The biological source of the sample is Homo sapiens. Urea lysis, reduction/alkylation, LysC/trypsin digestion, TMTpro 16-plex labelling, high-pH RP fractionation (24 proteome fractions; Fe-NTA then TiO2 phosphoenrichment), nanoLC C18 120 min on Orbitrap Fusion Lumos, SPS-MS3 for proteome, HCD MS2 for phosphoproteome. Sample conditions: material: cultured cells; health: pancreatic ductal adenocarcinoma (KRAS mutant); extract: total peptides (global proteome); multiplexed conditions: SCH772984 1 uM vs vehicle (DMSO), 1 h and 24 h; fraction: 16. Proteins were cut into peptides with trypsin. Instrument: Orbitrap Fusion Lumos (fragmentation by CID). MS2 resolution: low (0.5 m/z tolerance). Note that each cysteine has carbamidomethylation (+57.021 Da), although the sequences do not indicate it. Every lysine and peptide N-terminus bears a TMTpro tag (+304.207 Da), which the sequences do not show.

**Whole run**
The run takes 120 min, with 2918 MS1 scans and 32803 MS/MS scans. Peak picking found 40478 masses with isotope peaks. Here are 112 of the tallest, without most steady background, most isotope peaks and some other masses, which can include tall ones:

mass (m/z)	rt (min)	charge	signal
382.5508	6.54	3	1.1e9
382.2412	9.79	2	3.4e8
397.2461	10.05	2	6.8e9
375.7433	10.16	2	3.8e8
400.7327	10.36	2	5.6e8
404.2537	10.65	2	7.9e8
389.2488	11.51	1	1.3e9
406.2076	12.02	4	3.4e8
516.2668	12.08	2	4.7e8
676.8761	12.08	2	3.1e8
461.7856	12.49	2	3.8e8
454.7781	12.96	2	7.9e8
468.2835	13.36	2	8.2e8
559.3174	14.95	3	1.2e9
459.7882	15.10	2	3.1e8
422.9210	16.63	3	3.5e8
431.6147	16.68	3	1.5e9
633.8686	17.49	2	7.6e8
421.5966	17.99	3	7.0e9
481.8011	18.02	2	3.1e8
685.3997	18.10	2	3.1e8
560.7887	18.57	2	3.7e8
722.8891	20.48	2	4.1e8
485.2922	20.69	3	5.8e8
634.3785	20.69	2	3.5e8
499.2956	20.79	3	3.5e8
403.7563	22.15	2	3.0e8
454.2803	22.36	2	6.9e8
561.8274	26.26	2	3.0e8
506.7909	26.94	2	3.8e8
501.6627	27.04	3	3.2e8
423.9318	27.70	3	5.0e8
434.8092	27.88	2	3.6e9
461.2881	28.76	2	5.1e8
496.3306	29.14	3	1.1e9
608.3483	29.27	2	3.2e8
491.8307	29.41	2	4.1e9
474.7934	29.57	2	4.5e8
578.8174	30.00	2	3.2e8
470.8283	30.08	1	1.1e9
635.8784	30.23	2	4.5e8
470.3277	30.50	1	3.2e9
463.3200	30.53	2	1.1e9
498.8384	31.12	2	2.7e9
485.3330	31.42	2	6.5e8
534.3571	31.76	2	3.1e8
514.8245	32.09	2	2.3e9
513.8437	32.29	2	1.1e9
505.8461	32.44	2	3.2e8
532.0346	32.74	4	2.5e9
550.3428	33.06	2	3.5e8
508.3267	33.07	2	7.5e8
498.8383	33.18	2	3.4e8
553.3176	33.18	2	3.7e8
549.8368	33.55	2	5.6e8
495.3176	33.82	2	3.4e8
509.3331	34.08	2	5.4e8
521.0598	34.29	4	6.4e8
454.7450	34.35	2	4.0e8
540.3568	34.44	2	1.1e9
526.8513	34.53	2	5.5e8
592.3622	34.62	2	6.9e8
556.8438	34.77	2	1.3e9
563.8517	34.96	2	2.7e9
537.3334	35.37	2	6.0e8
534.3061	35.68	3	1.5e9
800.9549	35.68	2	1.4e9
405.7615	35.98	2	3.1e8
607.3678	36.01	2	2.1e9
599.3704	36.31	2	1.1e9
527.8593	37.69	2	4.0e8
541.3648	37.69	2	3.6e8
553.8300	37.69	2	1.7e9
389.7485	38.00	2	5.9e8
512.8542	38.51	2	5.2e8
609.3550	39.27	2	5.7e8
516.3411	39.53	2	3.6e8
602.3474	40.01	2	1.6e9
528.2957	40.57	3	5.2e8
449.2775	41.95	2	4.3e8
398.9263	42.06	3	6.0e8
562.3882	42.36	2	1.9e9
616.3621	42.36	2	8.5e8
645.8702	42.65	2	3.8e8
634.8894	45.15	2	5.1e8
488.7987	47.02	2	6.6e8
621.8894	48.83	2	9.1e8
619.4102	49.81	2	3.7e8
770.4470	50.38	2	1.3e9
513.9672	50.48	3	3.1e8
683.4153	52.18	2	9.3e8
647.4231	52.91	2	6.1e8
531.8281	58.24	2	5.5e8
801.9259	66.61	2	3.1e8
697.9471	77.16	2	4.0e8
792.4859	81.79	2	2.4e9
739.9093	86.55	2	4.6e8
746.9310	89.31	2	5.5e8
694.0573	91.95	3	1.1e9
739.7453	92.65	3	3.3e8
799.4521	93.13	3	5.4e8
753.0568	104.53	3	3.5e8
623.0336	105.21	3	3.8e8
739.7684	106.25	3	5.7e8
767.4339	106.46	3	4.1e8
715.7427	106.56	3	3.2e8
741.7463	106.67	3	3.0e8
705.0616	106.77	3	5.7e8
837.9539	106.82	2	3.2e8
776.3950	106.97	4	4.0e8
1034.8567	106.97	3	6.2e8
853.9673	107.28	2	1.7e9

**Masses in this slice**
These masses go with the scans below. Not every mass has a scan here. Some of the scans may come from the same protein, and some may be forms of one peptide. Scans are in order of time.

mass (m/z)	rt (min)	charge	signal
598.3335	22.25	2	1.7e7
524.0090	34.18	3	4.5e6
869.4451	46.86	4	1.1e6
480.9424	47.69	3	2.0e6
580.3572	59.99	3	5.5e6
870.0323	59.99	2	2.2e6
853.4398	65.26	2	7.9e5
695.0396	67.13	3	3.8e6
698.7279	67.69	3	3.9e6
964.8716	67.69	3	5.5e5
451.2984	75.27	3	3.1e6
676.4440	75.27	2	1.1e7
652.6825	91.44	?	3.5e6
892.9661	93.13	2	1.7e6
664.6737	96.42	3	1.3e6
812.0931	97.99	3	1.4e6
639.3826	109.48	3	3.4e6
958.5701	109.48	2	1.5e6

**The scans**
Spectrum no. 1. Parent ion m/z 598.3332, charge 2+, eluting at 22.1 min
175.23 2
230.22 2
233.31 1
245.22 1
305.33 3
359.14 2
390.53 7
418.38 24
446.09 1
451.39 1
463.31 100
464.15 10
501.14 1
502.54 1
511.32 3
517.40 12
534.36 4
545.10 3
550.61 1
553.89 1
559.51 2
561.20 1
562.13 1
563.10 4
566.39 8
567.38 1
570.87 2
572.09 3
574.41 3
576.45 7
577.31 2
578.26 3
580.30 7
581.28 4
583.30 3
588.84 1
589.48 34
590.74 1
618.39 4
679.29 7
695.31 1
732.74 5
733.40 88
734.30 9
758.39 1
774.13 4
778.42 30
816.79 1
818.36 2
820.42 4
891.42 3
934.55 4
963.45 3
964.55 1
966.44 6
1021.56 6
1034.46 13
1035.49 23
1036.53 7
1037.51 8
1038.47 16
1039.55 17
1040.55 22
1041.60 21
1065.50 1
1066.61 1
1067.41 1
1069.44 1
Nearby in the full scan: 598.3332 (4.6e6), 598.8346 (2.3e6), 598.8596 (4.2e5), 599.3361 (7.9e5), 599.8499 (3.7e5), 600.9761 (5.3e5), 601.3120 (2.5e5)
Best candidate: IVTDSNSR
P(correct): 99%
Runners-up: none close
Peak labels:
ion	m/z
y4+	463.31
y5+	578.26
y6+	679.29
y7+	778.42
b1+	418.38
b2+	517.40
b3+	618.39
b4+	733.40
b5+	820.42
b6+	934.55
b7+	1021.56
parent-H2O++	589.48
y4+ iso1	464.15
b4+ iso1	734.30

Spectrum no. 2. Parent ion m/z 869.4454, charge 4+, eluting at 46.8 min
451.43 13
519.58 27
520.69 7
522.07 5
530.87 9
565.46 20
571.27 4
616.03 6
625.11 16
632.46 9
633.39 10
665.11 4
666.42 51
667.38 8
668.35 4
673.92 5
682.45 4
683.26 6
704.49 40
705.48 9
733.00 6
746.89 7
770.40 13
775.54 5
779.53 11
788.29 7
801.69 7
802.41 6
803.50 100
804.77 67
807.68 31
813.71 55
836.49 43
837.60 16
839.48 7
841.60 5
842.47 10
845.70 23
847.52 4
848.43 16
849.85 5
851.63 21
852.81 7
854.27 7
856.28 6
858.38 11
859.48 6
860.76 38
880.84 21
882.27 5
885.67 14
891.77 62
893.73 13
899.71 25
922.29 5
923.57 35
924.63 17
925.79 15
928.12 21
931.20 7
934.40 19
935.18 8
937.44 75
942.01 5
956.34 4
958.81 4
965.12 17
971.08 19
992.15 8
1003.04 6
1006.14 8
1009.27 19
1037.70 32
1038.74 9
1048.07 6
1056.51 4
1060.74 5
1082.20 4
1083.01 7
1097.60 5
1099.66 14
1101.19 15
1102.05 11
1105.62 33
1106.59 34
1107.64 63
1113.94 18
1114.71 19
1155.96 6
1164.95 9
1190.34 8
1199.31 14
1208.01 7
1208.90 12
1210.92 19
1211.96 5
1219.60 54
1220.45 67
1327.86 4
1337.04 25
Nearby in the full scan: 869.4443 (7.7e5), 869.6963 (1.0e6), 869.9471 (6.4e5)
Best candidate: SQLAVPHPETQDSSTQTDTSHSGITNK
P(correct): 99%
Runners-up: none close
Peak labels:
ion	m/z
y1+	451.43
y2+	565.46
y3+	666.42
y4+	779.53
y5+	836.49
y6+	923.57
y7+	1060.74
y7++	530.87
y9++	625.11
y13++	847.52
y15++	934.40
y16++	992.15
y18++	1106.59
y20++	1219.60
y20+++	813.71
b3+	633.39
b4+	704.49
b5+	803.50
b7+	1037.70
b7++	519.58
b9++	632.46
b11++	746.89
b12++	804.77
b13++	848.43
b15++	942.01
b16++	1006.14
b18++	1113.94
b20++	1208.01
b23+++	899.71
b24+++	937.44
b25+++	971.08
b20-H2O++	1199.31
b14++ or y22+++	891.77
y3+ iso1	667.38
b4+ iso1	705.48
y5+ iso1	837.60
y6+ iso1	924.63
b7+ iso1	1038.74

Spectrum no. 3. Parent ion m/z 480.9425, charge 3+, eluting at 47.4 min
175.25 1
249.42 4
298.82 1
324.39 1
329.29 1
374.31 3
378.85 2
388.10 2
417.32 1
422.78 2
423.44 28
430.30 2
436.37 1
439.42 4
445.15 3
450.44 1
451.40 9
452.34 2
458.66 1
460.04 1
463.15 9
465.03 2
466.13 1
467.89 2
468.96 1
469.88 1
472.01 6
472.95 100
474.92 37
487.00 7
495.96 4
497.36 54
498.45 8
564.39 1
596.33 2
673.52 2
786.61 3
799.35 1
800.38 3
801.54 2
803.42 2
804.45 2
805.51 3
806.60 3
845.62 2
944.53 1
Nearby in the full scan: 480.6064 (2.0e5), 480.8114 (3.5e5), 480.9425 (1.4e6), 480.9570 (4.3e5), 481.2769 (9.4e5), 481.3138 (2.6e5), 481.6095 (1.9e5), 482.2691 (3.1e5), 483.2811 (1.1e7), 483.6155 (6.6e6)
Best candidate: DPVSAAVPAPGR
P(correct): 90%
Runners-up: none close
Peak labels:
ion	m/z
y5+	497.36
y5++	249.42
y6+	596.33
y10++	463.15
b6+	845.62
b6++	423.44
b7++	472.95
parent-H2O+++	474.92
y5+ iso1	498.45

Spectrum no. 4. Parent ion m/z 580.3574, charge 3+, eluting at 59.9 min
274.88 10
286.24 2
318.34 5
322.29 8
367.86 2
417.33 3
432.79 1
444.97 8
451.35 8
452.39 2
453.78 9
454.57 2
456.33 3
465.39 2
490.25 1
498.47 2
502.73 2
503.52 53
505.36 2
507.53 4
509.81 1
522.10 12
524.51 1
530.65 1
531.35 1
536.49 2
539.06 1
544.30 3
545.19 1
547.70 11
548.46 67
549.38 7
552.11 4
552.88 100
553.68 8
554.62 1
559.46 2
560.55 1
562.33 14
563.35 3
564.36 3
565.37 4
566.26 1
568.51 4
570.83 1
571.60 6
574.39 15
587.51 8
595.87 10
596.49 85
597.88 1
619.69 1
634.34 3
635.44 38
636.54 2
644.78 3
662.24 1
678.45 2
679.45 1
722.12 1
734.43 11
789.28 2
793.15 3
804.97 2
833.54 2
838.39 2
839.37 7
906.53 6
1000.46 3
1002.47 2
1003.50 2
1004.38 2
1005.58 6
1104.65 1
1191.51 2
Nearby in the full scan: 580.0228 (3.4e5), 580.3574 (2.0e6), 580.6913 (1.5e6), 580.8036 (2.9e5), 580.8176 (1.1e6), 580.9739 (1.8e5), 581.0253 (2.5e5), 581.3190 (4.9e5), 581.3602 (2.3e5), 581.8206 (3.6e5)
Best candidate: VTNSSIVVSPK
P(correct): 99%
Runners-up: none close
Peak labels:
ion	m/z
y1+	451.35
y2+	548.46
y2++	274.88
y3+	635.44
y3++	318.34
y4+	734.43
y4++	367.86
y5+	833.54
y5++	417.33
b6+	906.53
b6++	453.78
b7+	1005.58
b7++	503.52
b8+	1104.65
b8++	552.88
b9++	596.49
b6-H2O++	444.97
b9-H2O++	587.51
parent-H2O+++	574.39
y1+ iso1	452.39
y2+ iso1	549.38
y3+ iso1	636.54

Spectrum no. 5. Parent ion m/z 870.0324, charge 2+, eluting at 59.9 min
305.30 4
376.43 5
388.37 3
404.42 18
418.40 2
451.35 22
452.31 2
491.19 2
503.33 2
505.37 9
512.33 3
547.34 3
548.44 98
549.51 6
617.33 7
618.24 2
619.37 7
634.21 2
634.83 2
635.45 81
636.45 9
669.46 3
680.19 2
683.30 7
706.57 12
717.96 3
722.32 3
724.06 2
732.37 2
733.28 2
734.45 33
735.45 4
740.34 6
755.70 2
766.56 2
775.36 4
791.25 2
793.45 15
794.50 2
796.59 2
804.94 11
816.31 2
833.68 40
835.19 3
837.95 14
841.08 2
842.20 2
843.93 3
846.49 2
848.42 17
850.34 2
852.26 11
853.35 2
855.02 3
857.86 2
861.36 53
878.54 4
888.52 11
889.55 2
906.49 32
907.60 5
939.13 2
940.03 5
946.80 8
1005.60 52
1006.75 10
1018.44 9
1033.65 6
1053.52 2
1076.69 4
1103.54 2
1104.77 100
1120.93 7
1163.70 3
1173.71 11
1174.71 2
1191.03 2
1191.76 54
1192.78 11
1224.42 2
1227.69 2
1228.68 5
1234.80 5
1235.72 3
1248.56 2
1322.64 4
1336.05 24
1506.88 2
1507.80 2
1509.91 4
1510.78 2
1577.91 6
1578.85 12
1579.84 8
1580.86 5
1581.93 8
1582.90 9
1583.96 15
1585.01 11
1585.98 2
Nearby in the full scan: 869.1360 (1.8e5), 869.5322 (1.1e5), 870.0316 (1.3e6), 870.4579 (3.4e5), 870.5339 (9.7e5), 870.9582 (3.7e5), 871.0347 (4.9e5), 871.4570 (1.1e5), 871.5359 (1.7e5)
Same neutral mass as scan 4, at another charge and at about the same time. Recurring here: scan 4's b6+, b7+, b8+, y1+, y2+, y3+, y4+ and y5+.
Best candidate: VTNSSIVVSPK
P(correct): 99%
Runners-up: none close
Peak labels:
ion	m/z
y1+	451.35
y2+	548.44
y3+	635.45
y4+	734.45
y5+	833.68
y6+	946.80
y7+	1033.65
y8+	1120.93
y9+	1234.80
y10+	1336.05
b1+	404.42
b2+	505.37
b3+	619.37
b4+	706.57
b5+	793.45
b6+	906.49
b7+	1005.60
b8+	1104.77
b9+	1191.76
b5-H2O+	775.36
b6-H2O+	888.52
b9-H2O+	1173.71
a1+	376.43
a6+	878.54
a8+	1076.69
a9+	1163.70
parent-H2O++	861.36
y1+ iso1	452.31
y2+ iso1	549.51
y3+ iso1	636.45
y4+ iso1	735.45
b5+ iso1	794.50
b6+ iso1	907.60
b7+ iso1	1006.75
b9+ iso1	1192.78
y9+ iso1	1235.72

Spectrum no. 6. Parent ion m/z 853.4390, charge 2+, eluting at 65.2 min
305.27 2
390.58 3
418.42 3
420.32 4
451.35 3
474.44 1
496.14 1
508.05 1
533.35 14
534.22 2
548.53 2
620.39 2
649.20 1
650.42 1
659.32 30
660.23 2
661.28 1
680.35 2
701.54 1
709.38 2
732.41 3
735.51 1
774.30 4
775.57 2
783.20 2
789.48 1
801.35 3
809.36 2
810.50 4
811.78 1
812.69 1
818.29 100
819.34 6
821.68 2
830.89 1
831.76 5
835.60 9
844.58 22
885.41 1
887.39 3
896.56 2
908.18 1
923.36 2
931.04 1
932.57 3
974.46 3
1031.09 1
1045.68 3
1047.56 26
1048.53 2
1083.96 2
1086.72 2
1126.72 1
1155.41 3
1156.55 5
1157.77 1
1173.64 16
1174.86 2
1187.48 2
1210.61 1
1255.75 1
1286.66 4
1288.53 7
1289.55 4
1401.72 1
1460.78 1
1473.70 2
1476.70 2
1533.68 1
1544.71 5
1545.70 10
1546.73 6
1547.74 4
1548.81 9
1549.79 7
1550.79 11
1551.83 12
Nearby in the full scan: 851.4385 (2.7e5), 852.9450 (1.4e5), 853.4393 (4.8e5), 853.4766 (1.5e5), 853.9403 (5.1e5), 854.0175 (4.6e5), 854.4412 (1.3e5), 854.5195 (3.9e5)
Best candidate: IDQASLDYSYAR
P(correct): 99%
Runners-up: none close
Peak labels:
ion	m/z
y5+	659.32
y6+	774.30
y7+	887.39
y8+	974.46
y10+	1173.64
y11+	1288.53
b1+	418.42
b2+	533.35
b4+	732.41
b6+	932.57
b7+	1047.56
b8+	1210.61
y10-NH3+	1156.55
b5-H2O+	801.35
parent-H2O++	844.58
b2+ iso1	534.22
y5+ iso1	660.23
b7+ iso1	1048.53
y11+ iso1	1289.55

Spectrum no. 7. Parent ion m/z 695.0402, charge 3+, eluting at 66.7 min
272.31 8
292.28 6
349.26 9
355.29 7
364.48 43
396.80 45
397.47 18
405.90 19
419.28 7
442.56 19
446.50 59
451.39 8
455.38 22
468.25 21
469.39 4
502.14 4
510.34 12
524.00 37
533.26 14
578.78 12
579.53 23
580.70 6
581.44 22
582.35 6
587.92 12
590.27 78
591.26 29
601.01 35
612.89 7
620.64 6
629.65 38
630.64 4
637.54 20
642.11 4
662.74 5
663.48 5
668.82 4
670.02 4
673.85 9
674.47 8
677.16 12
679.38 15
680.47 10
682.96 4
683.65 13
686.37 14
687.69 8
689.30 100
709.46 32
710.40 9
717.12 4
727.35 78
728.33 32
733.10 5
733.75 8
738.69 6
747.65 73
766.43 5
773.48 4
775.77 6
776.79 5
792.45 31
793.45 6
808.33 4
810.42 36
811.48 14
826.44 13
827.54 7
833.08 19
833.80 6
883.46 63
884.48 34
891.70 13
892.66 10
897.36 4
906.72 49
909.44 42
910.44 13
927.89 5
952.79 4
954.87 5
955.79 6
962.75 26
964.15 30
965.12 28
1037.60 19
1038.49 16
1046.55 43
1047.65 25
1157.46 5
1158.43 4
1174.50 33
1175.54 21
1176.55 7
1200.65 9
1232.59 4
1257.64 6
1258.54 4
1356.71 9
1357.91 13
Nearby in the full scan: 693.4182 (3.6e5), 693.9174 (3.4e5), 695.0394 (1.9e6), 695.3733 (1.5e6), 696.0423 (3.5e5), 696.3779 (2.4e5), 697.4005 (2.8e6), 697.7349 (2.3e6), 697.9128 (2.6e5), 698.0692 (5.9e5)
Best candidate: YLQTVQYGVHGNFPR
P(correct): 99%
Runners-up: none close
Peak labels:
ion	m/z
y3+	419.28
y4+	533.26
y5+	590.27
y6+	727.35
y7+	826.44
y8+	883.46
y8++	442.56
y9+	1046.55
y9++	524.00
y10+	1174.50
y10++	587.92
y11++	637.54
y12++	687.69
b1+	468.25
b2+	581.44
b3+	709.46
b4+	810.42
b4++	405.90
b5+	909.44
b5++	455.38
b6+	1037.60
b7+	1200.65
b7++	601.01
b8+	1257.64
b8++	629.65
b9+	1356.71
b10++	747.65
b12++	833.08
b13++	906.72
b4-H2O+	792.45
parent-H2O+++	689.30
b1+ iso1	469.39
b2+ iso1	582.35
y5+ iso1	591.26
b3+ iso1	710.40
y6+ iso1	728.33
b4+ iso1	811.48
y7+ iso1	827.54
y8+ iso1	884.48
b5+ iso1	910.44
y9+ iso1	1047.65
y10+ iso1	1175.54
b8+ iso1	1258.54

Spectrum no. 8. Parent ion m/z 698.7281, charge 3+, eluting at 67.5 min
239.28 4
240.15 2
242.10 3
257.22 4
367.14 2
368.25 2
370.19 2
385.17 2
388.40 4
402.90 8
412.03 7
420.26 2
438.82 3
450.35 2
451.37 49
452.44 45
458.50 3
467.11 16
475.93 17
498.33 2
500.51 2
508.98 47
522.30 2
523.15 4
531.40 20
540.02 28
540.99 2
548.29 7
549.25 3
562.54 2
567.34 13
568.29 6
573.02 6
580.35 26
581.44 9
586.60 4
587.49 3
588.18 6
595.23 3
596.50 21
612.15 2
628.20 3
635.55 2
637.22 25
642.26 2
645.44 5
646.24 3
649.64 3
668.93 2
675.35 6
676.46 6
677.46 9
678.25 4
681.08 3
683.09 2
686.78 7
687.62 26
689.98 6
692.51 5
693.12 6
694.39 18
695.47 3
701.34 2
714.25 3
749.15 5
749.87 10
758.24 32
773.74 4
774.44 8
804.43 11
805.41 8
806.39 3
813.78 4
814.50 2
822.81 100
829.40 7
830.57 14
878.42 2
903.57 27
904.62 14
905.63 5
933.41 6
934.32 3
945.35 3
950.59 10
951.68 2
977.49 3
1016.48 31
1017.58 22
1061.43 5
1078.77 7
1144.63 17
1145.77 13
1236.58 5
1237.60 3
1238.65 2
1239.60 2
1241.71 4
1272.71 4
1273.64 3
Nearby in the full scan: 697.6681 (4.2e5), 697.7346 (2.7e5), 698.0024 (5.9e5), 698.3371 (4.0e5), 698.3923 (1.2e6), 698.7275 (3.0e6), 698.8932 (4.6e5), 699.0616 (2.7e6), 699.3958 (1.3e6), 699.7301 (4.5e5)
Best candidate: ELQEVIQQQNEK
P(correct): 99%
Runners-up: none close
Peak labels:
ion	m/z
y1+	451.37
y2+	580.35
y3+	694.39
y5+	950.59
y5++	475.93
y6++	540.02
y7++	596.50
y10++	774.44
b3+	675.35
b4+	804.43
b5+	903.57
b6+	1016.48
b6++	508.98
b7+	1144.63
b8+	1272.71
b10++	758.24
b11++	822.81
y3-H2O+	676.46
y3-NH3+	677.46
b4++ or y4-H2O++	402.90
y2+ iso1	581.44
y3+ iso1	695.47
b5+ iso1	904.62
y5+ iso1	951.68
b6+ iso1	1017.58
b7+ iso1	1145.77
b8+ iso1	1273.64

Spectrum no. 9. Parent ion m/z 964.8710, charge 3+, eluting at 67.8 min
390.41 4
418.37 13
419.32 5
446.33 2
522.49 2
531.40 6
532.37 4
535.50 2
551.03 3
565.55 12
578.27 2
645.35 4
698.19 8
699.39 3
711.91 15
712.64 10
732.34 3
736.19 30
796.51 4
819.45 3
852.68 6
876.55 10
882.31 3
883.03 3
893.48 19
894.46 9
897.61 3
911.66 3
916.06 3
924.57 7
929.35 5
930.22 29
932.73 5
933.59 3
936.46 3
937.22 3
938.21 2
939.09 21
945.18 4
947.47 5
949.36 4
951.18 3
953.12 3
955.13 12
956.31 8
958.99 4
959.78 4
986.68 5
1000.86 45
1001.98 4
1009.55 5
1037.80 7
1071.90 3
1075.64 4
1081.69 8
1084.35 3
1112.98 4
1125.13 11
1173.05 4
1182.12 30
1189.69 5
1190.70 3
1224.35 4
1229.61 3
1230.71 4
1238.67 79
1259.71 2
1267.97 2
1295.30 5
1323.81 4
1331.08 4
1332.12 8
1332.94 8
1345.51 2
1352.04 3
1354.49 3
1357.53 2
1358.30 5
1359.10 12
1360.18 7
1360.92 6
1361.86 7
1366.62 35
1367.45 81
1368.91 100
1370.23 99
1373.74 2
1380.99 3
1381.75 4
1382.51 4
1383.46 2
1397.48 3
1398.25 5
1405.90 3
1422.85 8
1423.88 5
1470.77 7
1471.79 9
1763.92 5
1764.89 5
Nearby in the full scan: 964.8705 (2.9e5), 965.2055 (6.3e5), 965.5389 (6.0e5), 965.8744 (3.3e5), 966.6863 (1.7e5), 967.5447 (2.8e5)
Best candidate: IINSSGPRPPVPPSPAQPPPGVSPSR
P(correct): 99%
Runners-up: none close
Peak labels:
ion	m/z
y4+	446.33
y8+	796.51
y9+	893.48
y12+	1189.69
y14+	1373.74
y15+	1470.77
y15++	736.19
y18+	1763.92
y21++	1037.80
b1+	418.37
b2+	531.40
b3+	645.35
b4+	732.34
b5+	819.45
b6+	876.55
b8++	565.55
b10+	1323.81
b11+	1422.85
b11++	711.91
b14++	852.68
b17++	1000.86
b22++	1224.35
b23++	1267.97
a1+	390.41
b1+ iso1	419.32
y9+ iso1	894.46
y12+ iso1	1190.70
b11+ iso1	1423.88
y18+ iso1	1764.89

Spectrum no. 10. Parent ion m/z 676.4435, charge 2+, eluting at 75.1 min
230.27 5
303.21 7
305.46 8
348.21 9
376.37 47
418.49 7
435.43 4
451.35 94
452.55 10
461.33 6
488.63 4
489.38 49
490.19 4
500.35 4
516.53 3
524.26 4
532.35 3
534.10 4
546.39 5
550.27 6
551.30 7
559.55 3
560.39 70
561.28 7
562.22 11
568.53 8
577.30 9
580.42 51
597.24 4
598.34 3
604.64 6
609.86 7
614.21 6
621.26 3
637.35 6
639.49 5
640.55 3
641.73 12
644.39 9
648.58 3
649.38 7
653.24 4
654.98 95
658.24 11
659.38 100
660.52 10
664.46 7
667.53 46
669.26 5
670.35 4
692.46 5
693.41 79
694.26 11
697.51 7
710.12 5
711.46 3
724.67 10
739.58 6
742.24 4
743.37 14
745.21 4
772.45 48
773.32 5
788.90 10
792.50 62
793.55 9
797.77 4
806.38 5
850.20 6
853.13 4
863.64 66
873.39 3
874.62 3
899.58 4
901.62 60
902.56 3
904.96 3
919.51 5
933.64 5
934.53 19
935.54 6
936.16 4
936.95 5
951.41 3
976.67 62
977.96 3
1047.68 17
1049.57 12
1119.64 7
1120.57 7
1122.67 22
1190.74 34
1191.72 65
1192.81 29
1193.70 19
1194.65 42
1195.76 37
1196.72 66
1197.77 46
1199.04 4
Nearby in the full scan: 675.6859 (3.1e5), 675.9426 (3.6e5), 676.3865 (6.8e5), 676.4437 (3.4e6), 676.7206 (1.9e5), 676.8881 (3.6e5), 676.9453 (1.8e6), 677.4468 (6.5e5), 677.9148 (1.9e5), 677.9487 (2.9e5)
Best candidate: ALAVLEK
P(correct): 85%
Runners-up: none close
Peak labels:
ion	m/z
y1+	451.35
y2+	580.42
y3+	693.41
y4+	792.50
y5+	863.64
y6+	976.67
b1+	376.37
b2+	489.38
b3+	560.39
b4+	659.38
b5+	772.45
b6+	901.62
a1+	348.21
a2+	461.33
a3+	532.35
parent-H2O++	667.53
y1+ iso1	452.55
b2+ iso1	490.19
b3+ iso1	561.28
b4+ iso1	660.52
y3+ iso1	694.26
b5+ iso1	773.32
y4+ iso1	793.55
b6+ iso1	902.56

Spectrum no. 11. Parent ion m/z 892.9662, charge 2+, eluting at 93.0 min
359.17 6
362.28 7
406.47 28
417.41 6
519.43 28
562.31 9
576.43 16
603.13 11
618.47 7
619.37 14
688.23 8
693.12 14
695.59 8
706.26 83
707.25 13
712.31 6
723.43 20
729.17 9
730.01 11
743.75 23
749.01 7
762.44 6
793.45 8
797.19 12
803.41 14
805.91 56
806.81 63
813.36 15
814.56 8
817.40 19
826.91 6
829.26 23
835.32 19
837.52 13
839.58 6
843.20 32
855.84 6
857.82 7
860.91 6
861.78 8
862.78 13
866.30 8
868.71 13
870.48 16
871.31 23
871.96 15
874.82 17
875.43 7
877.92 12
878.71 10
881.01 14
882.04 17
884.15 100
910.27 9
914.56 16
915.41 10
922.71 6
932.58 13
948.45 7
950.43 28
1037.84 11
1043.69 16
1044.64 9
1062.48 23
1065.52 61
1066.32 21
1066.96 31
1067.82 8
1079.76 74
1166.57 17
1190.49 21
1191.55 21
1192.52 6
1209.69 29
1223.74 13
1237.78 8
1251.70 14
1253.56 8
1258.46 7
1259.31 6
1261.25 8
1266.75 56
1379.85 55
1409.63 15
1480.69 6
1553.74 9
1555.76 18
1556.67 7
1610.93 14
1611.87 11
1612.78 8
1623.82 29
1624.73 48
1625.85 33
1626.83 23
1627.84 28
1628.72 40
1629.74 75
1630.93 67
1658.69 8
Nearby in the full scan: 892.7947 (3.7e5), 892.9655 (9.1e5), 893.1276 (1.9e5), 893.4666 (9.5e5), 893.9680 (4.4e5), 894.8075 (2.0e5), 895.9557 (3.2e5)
Best candidate: TLGFNLESGWGSGR
P(correct): 99%
Runners-up: none close
Peak labels:
ion	m/z
y5+	562.31
y6+	619.37
y7+	706.26
y9+	948.45
y10+	1062.48
y11+	1209.69
y12+	1266.75
y13+	1379.85
b1+	406.47
b2+	519.43
b3+	576.43
b4+	723.43
b5+	837.52
b7+	1079.76
b9+	1223.74
b13+	1610.93
a4+	695.59
a6+	922.71
parent-H2O++	884.15
y7+ iso1	707.25
b13+ iso1	1611.87

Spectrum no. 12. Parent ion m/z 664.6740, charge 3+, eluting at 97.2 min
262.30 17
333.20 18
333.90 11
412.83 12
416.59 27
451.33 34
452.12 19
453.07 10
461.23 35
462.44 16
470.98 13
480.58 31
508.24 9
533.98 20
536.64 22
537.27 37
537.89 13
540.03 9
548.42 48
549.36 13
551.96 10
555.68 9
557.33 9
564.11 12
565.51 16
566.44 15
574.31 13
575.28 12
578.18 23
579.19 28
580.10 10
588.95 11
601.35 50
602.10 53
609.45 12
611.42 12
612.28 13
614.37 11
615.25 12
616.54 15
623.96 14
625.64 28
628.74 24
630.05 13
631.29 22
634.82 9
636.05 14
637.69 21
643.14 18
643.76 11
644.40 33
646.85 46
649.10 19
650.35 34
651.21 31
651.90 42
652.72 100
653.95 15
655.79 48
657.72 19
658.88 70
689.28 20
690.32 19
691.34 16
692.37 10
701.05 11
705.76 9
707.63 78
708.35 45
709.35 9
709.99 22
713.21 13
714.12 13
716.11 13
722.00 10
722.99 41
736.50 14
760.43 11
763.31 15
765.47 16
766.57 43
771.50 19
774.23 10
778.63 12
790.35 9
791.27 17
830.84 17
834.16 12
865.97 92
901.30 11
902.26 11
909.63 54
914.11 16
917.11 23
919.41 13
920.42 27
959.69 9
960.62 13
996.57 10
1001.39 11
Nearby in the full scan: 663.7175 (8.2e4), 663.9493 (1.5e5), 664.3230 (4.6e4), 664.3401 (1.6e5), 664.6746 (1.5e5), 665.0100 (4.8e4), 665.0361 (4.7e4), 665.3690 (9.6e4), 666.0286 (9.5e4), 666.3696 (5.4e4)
Best candidate: no reliable match

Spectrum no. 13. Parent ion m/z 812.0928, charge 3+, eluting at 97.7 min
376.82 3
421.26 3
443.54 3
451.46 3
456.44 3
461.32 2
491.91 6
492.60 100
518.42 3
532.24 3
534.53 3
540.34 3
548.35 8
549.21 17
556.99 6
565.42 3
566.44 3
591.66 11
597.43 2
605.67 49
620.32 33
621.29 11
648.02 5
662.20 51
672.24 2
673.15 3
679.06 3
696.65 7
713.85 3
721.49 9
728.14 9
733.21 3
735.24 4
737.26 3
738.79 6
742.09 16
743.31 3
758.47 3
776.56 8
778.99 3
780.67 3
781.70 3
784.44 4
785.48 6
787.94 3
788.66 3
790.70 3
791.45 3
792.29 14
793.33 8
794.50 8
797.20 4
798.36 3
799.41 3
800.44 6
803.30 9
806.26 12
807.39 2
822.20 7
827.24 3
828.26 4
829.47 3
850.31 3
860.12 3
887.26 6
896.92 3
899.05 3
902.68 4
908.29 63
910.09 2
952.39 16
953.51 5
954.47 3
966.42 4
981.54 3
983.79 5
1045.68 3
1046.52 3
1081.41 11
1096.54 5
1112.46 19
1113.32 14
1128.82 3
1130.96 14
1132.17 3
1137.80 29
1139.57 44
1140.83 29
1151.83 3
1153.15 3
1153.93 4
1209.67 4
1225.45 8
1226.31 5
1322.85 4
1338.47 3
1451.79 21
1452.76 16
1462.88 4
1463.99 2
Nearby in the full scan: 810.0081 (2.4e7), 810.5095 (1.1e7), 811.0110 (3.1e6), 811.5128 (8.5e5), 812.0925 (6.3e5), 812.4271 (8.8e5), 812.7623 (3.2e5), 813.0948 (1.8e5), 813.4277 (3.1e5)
Best candidate: RGPGPVDLLLCCGDFQAVR
P(correct): 99%
Runners-up: none close
Peak labels:
ion	m/z
y5+	620.32
y7+	792.29
y8+	952.39
y9+	1112.46
y10+	1225.45
y12+	1451.79
b1+	461.32
b2+	518.42
b7++	492.60
b8+	1096.54
b8++	549.21
b9+	1209.67
b9++	605.67
b10+	1322.85
b10++	662.20
b11++	742.09
b14++	908.29
b15++	981.54
b17++	1081.41
b18++	1130.96
parent-H2O+++	806.26
y5+ iso1	621.29
y7+ iso1	793.33
y8+ iso1	953.51
y9+ iso1	1113.32
y10+ iso1	1226.31
y12+ iso1	1452.76

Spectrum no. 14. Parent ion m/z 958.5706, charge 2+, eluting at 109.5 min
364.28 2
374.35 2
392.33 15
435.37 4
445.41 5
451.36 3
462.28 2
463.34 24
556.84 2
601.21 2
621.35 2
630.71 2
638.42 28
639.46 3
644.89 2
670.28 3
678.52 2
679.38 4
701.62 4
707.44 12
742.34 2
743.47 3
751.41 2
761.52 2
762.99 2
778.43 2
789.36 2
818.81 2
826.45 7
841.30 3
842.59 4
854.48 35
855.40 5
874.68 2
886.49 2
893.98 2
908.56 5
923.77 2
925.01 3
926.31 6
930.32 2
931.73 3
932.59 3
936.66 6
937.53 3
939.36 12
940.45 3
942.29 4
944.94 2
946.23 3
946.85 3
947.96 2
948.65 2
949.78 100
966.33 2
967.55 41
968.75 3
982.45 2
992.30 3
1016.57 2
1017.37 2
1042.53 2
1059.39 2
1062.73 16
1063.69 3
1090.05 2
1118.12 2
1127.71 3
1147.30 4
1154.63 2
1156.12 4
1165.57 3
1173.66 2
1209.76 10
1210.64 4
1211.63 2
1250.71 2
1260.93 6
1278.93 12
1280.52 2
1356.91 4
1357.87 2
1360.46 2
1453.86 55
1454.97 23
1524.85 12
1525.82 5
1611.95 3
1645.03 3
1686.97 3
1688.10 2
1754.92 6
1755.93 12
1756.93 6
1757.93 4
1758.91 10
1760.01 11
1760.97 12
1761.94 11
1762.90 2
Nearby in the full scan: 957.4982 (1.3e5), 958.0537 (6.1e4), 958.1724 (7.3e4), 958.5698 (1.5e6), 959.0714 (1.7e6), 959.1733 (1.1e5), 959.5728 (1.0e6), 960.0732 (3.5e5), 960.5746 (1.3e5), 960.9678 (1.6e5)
Best candidate: SAPFFIPTIPGLVPR
P(correct): 99%
Runners-up: none close
Peak labels:
ion	m/z
y6+	638.42
y10+	1062.73
y11+	1209.76
y12+	1356.91
y13+	1453.86
y14+	1524.85
b1+	392.33
b2+	463.34
b4+	707.44
b5+	854.48
b6+	967.55
b8+	1165.57
b9+	1278.93
b13+	1645.03
b2-H2O+	445.41
a1+	364.28
a2+	435.37
a5+	826.45
parent-H2O++	949.78
y6+ iso1	639.46
b5+ iso1	855.40
y10+ iso1	1063.69
y11+ iso1	1210.64
y13+ iso1	1454.97
y14+ iso1	1525.82

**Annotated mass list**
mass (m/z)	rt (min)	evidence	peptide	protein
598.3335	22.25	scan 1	IVTDSNSR	ARHGAP17
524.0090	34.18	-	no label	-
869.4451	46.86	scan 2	SQLAVPHPETQDSSTQTDTSHSGITNK	SPAG5
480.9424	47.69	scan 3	DPVSAAVPAPGR	ARHGAP17
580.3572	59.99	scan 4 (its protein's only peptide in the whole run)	VTNSSIVVSPK	FBXO6 (rests on one peptide)
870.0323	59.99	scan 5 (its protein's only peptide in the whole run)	VTNSSIVVSPK	FBXO6 (rests on one peptide)
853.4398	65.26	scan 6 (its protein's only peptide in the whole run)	IDQASLDYSYAR	GORAB (rests on one peptide)
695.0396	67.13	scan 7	YLQTVQYGVHGNFPR	HLTF
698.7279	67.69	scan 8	ELQEVIQQQNEK	SPAG5
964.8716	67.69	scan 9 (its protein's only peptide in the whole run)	IINSSGPRPPVPPSPAQPPPGVSPSR	CRK (rests on one peptide)
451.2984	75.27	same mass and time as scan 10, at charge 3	ALAVLEK	ARHGAP17
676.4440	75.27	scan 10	ALAVLEK	ARHGAP17
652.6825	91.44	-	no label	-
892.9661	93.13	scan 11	TLGFNLESGWGSGR	HLTF
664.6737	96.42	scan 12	no label	-
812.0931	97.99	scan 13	RGPGPVDLLLCCGDFQAVR	DBR1
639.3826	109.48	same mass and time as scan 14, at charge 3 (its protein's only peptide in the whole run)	SAPFFIPTIPGLVPR	WDR36 (rests on one peptide)
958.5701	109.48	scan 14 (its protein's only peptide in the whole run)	SAPFFIPTIPGLVPR	WDR36 (rests on one peptide)

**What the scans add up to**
- Scans 1, 3 and 10: 3 peptides of Rho GTPase-activating protein 17 (ARHGAP17, Q68EM7). These scans cover residues 226-232, 581-592 and 836-843 of its 881 residues.
- Scans 2 and 8: 2 peptides of Sperm-associated antigen 5 (SPAG5, Q96R06). These scans cover residues 457-483 and 1043-1054 of its 1193 residues.
- Scans 7 and 11: 2 peptides of Helicase-like transcription factor (HLTF, Q14527). These scans cover residues 13-27 and 177-190 of its 1009 residues.